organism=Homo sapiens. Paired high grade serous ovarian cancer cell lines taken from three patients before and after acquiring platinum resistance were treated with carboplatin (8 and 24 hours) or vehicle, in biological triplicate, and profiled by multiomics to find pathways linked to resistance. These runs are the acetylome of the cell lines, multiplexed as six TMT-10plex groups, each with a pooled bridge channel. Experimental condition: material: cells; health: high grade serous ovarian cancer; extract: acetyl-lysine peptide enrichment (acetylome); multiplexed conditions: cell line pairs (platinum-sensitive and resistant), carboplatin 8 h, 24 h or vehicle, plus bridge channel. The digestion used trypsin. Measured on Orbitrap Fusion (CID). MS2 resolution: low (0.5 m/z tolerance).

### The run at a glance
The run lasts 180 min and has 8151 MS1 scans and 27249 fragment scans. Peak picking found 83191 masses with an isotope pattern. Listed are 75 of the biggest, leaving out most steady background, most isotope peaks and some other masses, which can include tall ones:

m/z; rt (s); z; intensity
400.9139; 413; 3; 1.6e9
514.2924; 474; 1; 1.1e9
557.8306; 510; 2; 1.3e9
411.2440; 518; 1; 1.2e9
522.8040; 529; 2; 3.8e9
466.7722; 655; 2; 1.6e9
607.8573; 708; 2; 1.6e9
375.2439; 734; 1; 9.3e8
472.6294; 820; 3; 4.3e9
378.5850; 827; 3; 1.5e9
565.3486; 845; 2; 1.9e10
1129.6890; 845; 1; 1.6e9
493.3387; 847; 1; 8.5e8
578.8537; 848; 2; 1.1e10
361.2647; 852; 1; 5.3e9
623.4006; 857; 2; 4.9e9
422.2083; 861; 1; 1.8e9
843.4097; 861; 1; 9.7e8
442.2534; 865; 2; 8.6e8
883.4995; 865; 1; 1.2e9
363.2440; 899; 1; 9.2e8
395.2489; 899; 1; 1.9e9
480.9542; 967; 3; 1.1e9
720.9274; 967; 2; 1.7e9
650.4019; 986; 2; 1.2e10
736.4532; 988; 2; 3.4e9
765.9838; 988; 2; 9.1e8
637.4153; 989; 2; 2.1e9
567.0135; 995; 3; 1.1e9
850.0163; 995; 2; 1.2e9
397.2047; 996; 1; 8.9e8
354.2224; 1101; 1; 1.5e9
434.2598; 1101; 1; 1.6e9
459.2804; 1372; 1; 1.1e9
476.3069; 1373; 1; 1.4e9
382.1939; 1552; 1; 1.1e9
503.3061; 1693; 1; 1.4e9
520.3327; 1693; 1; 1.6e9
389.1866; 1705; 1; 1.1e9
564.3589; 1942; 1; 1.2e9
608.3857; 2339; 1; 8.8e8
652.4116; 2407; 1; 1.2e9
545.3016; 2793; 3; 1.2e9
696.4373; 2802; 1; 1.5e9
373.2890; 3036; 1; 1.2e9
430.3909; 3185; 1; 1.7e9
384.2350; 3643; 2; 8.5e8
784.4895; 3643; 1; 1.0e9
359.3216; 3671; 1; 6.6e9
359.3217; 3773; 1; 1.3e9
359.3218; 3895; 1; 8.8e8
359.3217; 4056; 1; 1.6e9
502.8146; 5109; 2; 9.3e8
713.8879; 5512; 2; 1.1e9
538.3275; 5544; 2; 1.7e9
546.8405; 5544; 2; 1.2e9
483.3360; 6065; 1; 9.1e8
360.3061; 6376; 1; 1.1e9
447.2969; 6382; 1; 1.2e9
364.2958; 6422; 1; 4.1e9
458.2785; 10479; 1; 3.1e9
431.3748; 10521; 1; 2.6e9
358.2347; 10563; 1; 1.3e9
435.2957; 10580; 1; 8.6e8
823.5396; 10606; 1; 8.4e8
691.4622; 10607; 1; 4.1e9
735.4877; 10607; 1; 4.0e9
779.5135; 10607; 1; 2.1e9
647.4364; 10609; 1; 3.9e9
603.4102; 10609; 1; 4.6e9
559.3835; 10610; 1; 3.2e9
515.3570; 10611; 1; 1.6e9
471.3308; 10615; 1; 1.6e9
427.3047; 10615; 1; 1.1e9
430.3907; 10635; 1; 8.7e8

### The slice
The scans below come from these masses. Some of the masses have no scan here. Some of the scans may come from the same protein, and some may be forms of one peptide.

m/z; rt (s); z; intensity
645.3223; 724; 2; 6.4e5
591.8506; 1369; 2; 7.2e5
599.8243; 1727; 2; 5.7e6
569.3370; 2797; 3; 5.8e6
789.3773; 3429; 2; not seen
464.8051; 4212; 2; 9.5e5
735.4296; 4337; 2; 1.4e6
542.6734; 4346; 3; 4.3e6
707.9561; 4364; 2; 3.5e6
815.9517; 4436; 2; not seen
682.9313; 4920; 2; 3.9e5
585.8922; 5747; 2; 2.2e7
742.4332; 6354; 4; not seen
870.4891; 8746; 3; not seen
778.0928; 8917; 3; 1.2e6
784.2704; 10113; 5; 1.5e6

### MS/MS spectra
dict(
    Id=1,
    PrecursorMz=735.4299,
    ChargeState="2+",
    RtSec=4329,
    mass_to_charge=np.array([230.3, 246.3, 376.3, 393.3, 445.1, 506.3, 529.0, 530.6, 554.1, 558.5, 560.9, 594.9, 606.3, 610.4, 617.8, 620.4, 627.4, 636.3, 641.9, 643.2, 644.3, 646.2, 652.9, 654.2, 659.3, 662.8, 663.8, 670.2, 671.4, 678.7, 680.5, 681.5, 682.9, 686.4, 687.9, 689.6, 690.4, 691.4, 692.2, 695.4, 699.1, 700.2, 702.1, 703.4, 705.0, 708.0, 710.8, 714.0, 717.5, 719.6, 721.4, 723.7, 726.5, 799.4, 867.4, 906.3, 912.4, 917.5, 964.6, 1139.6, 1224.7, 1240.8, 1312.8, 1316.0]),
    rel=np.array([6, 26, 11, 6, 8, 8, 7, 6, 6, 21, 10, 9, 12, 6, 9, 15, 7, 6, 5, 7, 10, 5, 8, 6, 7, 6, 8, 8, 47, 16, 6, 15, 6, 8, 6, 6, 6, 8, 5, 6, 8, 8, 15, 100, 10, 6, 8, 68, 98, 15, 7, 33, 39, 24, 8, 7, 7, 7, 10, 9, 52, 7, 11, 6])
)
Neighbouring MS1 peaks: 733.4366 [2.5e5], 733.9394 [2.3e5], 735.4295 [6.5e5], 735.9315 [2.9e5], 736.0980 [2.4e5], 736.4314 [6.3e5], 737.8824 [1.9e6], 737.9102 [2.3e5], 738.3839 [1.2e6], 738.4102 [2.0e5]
What it could be:
1. [+229.1629]-TNIIPVIEDAR (0.80)
2. [+229.1629]-TNIIPVLEDAR (0.15)
Labelled peaks for the leading candidate: y2 246.3, b2 445.1, a3 530.6, b3 558.5, b4-NH3 654.2, b4 671.4, precursor-H2O++ 726.5, y7 799.4, b6 867.4, y8 912.4, y10 1139.6, b9 1224.7

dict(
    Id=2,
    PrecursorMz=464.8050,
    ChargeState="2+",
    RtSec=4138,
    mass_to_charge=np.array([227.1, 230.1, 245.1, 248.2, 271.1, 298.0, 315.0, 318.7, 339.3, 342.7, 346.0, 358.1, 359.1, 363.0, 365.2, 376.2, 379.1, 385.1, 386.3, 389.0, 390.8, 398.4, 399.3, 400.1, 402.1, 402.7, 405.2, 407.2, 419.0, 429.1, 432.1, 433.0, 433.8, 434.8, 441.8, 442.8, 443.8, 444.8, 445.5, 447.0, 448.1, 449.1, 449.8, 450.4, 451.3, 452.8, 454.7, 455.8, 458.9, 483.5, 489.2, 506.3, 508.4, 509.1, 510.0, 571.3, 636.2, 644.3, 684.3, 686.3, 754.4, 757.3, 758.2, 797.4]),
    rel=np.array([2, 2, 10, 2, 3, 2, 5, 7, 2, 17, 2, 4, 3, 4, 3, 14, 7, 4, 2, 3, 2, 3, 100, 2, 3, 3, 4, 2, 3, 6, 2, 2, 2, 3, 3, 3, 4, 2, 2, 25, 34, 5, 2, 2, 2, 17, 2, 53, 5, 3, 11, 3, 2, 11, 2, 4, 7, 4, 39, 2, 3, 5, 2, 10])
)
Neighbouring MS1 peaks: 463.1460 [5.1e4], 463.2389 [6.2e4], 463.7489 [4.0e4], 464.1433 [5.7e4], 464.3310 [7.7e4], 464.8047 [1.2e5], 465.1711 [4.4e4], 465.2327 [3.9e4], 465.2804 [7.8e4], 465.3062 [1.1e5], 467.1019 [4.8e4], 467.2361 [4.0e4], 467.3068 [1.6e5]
What it could be:
1. [+229.1629]-QAAAIIL (0.90)
2. [+229.1629]-QAAALLL (0.05)
Labelled peaks for the leading candidate: y2-H2O 227.1, y2 245.1, precursor-H2O++ 455.8, b5 684.3, b6 797.4

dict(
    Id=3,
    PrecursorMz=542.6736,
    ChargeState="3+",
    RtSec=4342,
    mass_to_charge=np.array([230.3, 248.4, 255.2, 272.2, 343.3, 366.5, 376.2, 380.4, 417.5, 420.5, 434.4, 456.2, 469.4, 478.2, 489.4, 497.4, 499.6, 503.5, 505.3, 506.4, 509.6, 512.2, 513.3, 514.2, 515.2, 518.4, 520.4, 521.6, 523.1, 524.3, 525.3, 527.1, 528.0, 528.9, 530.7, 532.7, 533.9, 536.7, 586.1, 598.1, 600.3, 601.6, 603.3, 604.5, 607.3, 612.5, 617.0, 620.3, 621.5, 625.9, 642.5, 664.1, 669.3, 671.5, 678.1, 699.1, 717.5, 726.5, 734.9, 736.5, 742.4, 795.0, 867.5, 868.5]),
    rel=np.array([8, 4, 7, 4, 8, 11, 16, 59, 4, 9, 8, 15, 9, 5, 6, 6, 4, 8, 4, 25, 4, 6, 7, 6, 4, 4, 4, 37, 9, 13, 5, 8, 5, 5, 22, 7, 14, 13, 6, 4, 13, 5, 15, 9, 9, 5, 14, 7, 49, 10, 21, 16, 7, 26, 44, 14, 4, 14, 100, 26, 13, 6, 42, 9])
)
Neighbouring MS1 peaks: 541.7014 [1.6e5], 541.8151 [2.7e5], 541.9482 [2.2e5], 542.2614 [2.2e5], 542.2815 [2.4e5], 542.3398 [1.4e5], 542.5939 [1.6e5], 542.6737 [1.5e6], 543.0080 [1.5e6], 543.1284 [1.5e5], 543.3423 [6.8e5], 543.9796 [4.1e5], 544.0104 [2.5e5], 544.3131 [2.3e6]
What it could be:
1. [+229.1629]-ILFRPVASQLPR (0.99)
Labelled peaks: y2 272.2, b1 343.3, b4++ 380.4, y8++ 434.4, b2 456.2, b6-H2O++ 469.4, y4 513.3, precursor-H2O+++ 536.7, y5 600.3, b3 603.3, b9++ 621.5, y11++ 642.5, y6 671.5, b10++ 678.1, b11++ 726.5, b4-NH3 742.4, y8 867.5, y8 isotope 868.5

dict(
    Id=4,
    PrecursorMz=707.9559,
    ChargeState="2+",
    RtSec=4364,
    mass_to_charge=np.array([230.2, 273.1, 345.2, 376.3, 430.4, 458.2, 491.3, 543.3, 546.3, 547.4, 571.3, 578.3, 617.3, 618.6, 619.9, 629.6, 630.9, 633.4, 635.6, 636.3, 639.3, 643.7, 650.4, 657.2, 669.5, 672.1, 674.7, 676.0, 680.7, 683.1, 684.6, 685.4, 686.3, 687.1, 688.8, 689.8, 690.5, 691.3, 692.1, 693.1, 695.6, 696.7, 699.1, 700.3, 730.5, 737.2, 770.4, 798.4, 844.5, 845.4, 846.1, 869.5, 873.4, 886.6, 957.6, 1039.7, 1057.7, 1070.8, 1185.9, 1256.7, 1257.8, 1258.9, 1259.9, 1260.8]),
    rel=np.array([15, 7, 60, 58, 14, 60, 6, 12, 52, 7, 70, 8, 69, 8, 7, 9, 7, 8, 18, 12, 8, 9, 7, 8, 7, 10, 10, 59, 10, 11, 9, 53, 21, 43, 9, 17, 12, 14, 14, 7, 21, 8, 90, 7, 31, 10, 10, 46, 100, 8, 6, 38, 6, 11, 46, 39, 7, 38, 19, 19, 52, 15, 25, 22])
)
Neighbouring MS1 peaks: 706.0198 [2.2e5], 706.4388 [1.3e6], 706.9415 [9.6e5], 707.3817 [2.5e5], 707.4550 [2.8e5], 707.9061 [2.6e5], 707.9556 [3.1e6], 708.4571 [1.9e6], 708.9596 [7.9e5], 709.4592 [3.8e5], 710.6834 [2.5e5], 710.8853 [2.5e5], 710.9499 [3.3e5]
What it could be:
1. [+229.1629]-DLINLAK[+42.0106]K[+229.1629] (0.99)
Labelled peaks: b1 345.2, y1 376.3, a2 430.4, b2 458.2, a3 543.3, y2 546.3, y2 isotope 547.4, b3 571.3, y3 617.3, b4 685.4, b4 isotope 686.3, precursor-H2O++ 699.1, y4 730.5, a5 770.4, b5 798.4, y5 844.5, y5 isotope 845.4, b6 869.5, y6 957.6, b7 1039.7, y7 1070.8

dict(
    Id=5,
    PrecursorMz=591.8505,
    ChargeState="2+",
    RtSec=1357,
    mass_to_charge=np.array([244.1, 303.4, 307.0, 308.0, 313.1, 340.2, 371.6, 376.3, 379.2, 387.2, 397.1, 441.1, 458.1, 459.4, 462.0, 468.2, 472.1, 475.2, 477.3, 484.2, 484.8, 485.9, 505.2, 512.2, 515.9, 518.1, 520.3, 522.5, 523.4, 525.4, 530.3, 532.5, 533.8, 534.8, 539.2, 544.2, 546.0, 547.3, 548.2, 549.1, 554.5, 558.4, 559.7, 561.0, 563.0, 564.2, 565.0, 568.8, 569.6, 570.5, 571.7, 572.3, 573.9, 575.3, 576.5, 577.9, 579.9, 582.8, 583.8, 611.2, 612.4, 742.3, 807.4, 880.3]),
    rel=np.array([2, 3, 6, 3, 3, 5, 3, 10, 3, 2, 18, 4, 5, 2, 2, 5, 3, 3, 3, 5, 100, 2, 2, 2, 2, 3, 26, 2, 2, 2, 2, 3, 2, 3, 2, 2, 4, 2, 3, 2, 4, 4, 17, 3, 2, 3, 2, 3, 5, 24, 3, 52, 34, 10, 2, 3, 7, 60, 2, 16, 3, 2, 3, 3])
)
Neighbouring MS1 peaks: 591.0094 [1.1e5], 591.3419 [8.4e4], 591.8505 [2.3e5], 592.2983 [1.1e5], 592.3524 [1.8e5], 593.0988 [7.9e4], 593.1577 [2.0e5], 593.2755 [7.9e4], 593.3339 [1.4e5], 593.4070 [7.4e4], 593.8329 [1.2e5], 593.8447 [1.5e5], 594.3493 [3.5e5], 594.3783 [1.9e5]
What it could be:
1. [+42.0106]-TAPEK[+42.0106]PVK[+229.1629] (0.98)
Labelled peaks: y1 376.3, b4 441.1, y2 475.2, y6++ 484.8, y7++ 520.3, y3 572.3, precursor-H2O++ 582.8, b5 611.2, b5 isotope 612.4, b7 807.4

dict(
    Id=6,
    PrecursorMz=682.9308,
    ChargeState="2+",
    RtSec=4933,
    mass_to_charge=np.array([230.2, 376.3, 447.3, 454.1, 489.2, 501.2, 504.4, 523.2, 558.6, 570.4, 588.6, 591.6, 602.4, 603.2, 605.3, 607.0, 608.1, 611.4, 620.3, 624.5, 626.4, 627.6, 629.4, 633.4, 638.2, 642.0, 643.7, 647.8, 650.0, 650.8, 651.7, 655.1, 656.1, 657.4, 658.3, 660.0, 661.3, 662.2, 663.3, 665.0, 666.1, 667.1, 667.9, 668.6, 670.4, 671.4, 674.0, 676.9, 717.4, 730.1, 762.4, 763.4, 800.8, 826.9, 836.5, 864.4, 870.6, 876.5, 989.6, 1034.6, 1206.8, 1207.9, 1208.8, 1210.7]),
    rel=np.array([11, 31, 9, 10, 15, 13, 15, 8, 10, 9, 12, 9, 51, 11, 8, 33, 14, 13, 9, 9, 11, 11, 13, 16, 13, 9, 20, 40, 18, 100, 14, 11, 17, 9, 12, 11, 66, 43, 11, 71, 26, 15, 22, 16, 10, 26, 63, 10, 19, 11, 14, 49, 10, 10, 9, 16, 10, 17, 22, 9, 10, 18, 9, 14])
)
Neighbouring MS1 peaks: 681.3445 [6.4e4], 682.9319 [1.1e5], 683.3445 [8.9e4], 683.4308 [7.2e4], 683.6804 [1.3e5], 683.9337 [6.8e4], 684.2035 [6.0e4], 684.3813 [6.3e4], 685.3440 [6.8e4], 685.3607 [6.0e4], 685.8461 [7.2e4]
What it could be:
1. [+229.1629]-TK[+42.0106]FDLLK[+229.1629] (0.99)
Labelled peaks: y1 376.3, y2 489.2, b2 501.2, y3 602.4, y3 isotope 603.2, precursor-H2O++ 674.0, y4 717.4, b4 763.4, y5 864.4, b5 876.5, b6 989.6, y6 1034.6

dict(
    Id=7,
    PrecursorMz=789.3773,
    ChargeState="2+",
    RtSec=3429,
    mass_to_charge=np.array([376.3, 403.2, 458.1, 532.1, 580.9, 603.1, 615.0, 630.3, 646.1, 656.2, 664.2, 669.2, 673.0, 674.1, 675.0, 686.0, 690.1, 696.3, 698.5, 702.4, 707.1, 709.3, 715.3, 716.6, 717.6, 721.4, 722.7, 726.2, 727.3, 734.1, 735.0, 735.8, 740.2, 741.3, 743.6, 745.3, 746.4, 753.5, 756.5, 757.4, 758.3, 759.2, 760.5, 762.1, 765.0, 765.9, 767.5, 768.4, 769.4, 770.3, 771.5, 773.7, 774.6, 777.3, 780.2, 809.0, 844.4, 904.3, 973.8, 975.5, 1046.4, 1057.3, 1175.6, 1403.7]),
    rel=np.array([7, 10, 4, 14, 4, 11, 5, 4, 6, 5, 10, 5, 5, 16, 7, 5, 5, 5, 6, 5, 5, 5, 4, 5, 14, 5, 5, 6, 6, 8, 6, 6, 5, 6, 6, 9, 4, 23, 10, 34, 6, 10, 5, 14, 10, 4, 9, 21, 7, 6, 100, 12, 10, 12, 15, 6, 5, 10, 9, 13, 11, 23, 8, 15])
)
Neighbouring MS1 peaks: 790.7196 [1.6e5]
What it could be:
1. [+42.0106]-SQAEFEK[+42.0106]AAEEVR (0.99)
Labelled peaks: y3 403.2, b4 458.1, y4 532.1, y5 603.1, y6-H2O 656.2, y6 674.1, y6 isotope 675.0, b6 734.1, precursor-H2O++ 780.2, y7 844.4, b7 904.3, b8 975.5, b9 1046.4, b10 1175.6, b12 1403.7

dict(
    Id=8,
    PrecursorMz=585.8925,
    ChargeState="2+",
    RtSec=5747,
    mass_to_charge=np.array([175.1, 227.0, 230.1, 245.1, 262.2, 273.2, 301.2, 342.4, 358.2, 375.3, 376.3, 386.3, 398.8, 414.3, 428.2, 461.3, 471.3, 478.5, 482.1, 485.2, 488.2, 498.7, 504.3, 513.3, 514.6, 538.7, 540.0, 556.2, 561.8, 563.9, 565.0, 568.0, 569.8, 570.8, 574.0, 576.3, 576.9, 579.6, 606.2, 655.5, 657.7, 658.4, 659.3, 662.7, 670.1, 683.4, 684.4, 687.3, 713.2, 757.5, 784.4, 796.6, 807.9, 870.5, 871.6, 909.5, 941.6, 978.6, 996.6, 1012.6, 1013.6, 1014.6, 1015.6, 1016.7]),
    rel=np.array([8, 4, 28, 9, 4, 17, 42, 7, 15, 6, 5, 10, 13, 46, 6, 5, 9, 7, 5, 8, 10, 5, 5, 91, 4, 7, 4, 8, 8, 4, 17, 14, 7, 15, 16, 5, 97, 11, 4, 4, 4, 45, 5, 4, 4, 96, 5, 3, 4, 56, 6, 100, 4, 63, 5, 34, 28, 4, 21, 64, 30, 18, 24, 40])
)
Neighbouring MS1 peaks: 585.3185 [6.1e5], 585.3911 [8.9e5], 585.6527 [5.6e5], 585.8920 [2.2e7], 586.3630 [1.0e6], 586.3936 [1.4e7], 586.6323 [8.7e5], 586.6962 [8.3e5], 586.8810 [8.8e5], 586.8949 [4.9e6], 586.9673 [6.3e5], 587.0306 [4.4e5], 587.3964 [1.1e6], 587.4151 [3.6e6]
What it could be:
1. [+229.1629]-ALVAVLLSR (0.99)
Labelled peaks: y1 175.1, y2-NH3 or y4++ 245.1, y2 262.2, a1 273.2, b1 301.2, y3-NH3 358.2, y3 375.3, a2 386.3, b2 414.3, y4-NH3 471.3, a3 485.2, y4 488.2, b3 513.3, precursor-H2O++ 576.9, a5 655.5, y6 658.4, y6 isotope 659.3, b5 683.4, b5 isotope 684.4, y7 757.5, b6 796.6, y8 870.5, y8 isotope 871.6, b7 909.5, b8-H2O 978.6, b8 996.6

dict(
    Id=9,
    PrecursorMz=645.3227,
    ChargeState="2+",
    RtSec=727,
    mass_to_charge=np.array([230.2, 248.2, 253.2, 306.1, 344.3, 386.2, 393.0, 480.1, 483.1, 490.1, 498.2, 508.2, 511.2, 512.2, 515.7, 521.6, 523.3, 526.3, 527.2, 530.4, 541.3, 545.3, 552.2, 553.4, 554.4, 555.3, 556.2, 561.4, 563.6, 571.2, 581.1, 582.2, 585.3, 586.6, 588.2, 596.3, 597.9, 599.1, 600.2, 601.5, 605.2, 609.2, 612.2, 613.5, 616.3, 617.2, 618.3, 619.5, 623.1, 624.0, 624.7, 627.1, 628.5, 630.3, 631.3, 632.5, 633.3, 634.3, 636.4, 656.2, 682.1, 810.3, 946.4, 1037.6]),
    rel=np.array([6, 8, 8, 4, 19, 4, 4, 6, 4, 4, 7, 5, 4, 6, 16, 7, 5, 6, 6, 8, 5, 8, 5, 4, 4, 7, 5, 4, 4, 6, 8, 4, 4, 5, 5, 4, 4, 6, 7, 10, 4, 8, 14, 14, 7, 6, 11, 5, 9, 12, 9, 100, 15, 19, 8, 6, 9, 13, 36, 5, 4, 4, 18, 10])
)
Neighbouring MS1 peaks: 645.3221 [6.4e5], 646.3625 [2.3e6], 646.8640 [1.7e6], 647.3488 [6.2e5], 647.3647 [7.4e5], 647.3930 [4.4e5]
What it could be:
1. [+229.1629]-NPGPSQGK[+42.0106]SM[+15.9949] (0.95)
Labelled peaks: y2 253.2, b1 344.3, precursor-H2O++ 636.4, y9 946.4, b8 1037.6

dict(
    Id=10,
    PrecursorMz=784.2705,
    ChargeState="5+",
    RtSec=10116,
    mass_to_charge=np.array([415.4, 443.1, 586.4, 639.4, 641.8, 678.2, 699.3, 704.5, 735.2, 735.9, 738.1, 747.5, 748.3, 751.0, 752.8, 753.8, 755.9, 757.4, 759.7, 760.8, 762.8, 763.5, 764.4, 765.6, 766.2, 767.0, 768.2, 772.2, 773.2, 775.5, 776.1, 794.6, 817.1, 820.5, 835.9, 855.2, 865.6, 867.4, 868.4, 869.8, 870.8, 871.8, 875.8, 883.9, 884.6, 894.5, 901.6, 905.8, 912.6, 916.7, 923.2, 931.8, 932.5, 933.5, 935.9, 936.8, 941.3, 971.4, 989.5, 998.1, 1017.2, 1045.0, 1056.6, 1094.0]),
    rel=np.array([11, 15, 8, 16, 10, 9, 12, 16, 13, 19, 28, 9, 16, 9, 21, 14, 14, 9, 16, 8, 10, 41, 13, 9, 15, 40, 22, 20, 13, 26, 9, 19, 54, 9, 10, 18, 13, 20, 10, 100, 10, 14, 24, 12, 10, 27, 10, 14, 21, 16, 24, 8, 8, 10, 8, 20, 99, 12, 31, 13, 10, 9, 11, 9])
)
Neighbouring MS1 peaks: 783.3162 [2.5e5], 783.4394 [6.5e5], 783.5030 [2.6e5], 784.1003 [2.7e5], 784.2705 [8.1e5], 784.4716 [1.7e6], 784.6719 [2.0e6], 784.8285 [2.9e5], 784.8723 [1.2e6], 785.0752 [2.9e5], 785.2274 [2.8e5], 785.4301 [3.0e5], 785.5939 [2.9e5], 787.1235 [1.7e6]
What it could be:
1. [+229.1629]-NVPVITGSK[+229.1629]DLQNVNITLRILFRPVASQLPR (0.45)
Labelled peaks: b2 443.1, b4 639.4, y21+++ 817.1, y8 867.4, y8 isotope 868.4

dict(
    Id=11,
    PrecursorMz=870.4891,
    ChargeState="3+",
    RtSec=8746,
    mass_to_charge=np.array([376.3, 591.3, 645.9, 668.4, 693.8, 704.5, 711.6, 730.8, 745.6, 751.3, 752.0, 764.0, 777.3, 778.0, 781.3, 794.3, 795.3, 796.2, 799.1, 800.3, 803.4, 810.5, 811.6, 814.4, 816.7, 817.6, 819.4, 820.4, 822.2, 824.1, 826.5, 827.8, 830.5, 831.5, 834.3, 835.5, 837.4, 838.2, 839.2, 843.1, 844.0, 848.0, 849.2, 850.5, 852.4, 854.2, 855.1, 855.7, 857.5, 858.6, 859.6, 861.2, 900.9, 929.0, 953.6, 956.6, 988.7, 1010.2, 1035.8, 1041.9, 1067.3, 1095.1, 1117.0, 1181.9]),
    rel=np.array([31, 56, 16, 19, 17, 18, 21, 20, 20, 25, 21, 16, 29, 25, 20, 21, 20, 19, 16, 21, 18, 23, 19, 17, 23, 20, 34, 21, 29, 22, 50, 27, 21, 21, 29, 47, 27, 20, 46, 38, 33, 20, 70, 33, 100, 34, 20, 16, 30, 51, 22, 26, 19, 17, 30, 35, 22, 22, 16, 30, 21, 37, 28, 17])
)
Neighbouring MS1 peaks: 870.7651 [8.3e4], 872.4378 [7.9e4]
What it could be:
1. [+229.1629]-AVFYNSVNGIIFVHDLTNK[+229.1629] (0.90)
Labelled peaks: y1 376.3, y3 591.3, y4 704.5, b12++ 778.0, y12++ 800.3, y5 819.4, y5 isotope 820.4, b13++ 827.8, b15++ 953.6, y6 956.6, b16++ 1010.2

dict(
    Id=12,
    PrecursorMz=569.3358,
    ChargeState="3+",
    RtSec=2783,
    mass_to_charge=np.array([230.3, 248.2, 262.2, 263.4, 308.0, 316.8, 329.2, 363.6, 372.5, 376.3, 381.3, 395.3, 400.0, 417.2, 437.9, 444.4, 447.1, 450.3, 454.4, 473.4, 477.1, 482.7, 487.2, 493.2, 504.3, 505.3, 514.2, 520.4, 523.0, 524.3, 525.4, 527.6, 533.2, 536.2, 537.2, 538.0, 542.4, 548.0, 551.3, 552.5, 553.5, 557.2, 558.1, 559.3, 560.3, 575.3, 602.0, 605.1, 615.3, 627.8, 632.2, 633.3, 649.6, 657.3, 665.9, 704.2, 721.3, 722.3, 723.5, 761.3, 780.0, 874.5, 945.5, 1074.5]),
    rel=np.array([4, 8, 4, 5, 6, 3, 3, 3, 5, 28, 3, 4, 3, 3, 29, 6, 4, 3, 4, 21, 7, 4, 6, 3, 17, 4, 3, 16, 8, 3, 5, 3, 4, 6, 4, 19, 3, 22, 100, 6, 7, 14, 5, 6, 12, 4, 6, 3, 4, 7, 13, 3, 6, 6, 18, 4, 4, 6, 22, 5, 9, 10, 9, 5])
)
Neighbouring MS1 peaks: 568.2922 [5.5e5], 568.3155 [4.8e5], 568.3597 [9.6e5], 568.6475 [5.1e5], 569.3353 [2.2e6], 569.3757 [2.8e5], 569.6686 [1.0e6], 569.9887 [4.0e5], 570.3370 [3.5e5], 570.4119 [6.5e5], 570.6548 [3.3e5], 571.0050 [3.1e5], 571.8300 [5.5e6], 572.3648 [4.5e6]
What it could be:
1. [+229.1629]-FVVEK[+42.0106]AEQQK[+229.1629] (0.99)
Labelled peaks: y1 376.3, b5++ 437.9, b6++ 473.4, y2 504.3, y2 isotope 505.3, b7++ 538.0, y7-H2O++ or b3-H2O 557.2, b3 575.3, b8++ 602.0, y3 632.2, y3 isotope 633.3, y4 761.3, b5 874.5, b6 945.5, b7 1074.5

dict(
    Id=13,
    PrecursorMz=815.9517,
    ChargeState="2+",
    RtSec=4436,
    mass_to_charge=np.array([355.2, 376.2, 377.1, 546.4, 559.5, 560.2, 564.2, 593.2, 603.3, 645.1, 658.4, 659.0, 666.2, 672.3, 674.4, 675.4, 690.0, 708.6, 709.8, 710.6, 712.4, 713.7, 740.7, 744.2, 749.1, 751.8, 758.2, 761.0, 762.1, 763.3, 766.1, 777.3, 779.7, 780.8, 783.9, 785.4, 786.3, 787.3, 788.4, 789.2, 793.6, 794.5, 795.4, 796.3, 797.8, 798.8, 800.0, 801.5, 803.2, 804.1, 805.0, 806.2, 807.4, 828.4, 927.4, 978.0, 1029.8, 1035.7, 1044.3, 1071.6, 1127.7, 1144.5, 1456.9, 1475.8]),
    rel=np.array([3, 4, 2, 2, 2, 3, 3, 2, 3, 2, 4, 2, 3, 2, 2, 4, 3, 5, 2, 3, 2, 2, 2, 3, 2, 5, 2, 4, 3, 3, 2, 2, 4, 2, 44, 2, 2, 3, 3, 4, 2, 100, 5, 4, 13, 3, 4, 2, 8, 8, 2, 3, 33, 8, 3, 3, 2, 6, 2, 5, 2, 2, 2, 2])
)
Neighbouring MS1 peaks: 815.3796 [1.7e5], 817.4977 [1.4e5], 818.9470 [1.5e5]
What it could be:
1. [+229.1629]-TNDQDGLISGILR (0.30)
Labelled peaks: b3 560.2, y6 658.4, b5-NH3 786.3, b5 803.2, y8 828.4, y10 1071.6

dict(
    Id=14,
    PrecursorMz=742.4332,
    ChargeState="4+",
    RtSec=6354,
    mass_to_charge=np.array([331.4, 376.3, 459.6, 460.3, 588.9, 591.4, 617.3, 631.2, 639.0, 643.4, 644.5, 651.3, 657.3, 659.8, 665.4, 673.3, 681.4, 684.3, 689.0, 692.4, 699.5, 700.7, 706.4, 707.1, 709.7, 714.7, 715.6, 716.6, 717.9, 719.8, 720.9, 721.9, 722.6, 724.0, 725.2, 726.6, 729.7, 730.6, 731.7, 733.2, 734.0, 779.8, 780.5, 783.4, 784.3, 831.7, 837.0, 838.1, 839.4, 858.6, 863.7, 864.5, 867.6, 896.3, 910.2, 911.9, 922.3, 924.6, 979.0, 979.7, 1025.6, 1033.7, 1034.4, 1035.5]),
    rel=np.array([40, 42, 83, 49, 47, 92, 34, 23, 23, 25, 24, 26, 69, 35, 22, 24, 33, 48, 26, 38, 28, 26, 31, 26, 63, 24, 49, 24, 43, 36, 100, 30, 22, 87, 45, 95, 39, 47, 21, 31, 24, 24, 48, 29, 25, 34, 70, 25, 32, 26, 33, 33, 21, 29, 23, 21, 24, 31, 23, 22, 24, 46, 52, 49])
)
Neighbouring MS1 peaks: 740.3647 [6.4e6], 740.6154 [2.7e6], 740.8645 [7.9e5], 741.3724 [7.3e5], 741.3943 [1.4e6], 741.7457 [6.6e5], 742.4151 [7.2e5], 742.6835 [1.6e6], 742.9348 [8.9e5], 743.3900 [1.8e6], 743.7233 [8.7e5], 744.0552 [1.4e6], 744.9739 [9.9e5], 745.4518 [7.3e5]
What it could be:
1. [+229.1629]-AVFYNSVNGIIFVHDLTNK[+229.1629]K[+229.1629] (0.99)
Labelled peaks: y1 376.3, b10-H2O++ 639.0, y8++ 707.1, y10++ 837.0, b14++ 896.3, y12++ 922.3, y13++ 979.0

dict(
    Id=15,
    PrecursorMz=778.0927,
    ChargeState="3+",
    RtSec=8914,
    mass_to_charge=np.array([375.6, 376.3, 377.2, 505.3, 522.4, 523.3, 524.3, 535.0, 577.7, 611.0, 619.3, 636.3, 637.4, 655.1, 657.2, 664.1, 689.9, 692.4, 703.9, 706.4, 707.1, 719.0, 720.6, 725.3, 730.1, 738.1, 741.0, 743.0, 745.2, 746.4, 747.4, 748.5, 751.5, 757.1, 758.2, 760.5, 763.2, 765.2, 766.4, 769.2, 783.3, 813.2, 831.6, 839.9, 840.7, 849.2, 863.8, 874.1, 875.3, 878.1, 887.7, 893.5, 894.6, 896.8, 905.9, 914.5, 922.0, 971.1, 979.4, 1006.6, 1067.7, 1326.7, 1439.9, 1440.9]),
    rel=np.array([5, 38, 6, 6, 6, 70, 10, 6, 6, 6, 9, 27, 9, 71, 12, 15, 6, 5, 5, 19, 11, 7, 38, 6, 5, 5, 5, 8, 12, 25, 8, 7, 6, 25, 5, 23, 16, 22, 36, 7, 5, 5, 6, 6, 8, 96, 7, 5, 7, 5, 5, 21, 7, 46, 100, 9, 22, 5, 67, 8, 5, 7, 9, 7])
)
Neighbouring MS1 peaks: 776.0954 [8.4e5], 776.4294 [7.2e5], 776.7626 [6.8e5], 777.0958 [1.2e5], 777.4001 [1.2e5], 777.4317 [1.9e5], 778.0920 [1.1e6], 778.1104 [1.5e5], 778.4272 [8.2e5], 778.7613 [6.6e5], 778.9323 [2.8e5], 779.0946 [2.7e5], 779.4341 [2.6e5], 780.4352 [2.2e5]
What it could be:
1. [+229.1629]-MSSTFIGNSTAIQELFK[+229.1629] (0.40)
2. [+229.1629]-M[+15.9949]SATFIGNSTAIQELFK[+229.1629] (0.35)
3. [+229.1629]-M[+15.9949]ASTFIGNSTAIQELFK[+229.1629] (0.15)
Labelled peaks for the leading candidate: y1 376.3, y1 isotope 377.2, y2-H2O 505.3, y2 523.3, y2 isotope 524.3, y3 or b4 636.3, b11-H2O++ 655.1, b11++ 664.1, y11++ 719.0, b12++ 720.6, y4 or b5-H2O 765.2, b5 783.3, y13++ or b14++ 849.2, y5 893.5, y5 isotope 894.6, b15-H2O++ or b6 896.8, b15++ 905.9, b16++ 979.4, y6 1006.6, b8 1067.7, b11 1326.7, b12 1439.9, b12 isotope 1440.9

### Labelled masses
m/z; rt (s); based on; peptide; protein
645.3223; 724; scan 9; [+229.1629]-NPGPSQGK[+42.0106]SM[+15.9949]; ATRX
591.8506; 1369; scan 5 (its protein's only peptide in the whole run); [+42.0106]-TAPEK[+42.0106]PVK[+229.1629]; SP3 (rests on one peptide)
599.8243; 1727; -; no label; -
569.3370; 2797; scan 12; [+229.1629]-FVVEK[+42.0106]AEQQK[+229.1629]; PHB1
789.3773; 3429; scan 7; [+42.0106]-SQAEFEK[+42.0106]AAEEVR; DBI
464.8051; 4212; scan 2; [+229.1629]-QAAAIIL; GCN1 (or a close relative)
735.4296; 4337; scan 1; [+229.1629]-TNIIPVIEDAR (I or L uncertain); FBL (or a close relative)
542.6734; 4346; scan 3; [+229.1629]-ILFRPVASQLPR; PHB1
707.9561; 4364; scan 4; [+229.1629]-DLINLAK[+42.0106]K[+229.1629]; FBL
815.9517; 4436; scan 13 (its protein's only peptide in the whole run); [+229.1629]-TNDQDGLISGILR (only a guess); TBC1D15, if the peptide is right (rests on one peptide)
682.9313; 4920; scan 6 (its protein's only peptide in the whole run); [+229.1629]-TK[+42.0106]FDLLK[+229.1629]; FASTKD5 (rests on one peptide)
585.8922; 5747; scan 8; [+229.1629]-ALVAVLLSR; GCN1
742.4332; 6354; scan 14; [+229.1629]-AVFYNSVNGIIFVHDLTNK[+229.1629]K[+229.1629]; RABL3
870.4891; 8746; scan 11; [+229.1629]-AVFYNSVNGIIFVHDLTNK[+229.1629]; RABL3
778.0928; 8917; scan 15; [+229.1629]-MSSTFIGNSTAIQELFK[+229.1629] (only a guess); TUBB3, if the peptide is right
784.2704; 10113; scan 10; [+229.1629]-NVPVITGSK[+229.1629]DLQNVNITLRILFRPVASQLPR (only a guess); PHB1, if the peptide is right

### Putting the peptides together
- Scans 1 and 4: 2 peptides of rRNA 2'-O-methyltransferase fibrillarin (FBL, P22087). These scans cover residues 199-206 and 208-218 of its 321 residues. 1 of the peptides could also come from a close relative.
- Scans 2 and 8: 2 peptides of Stalled ribosome sensor GCN1 (GCN1, Q92616). These scans cover residues 568-576 and 2169-2175 of its 2671 residues. 1 of the peptides could also come from a close relative.
- Scans 3 and 12: 2 peptides of Prohibitin 1 (PHB1, P35232). These scans cover residues 94-105 and 198-207 of its 272 residues. Scan 10 may belong here too.
- Scans 11 and 14: 2 peptides of Rab-like protein 3 (RABL3, Q5HYI8). These scans cover residues 82-101 of its 236 residues.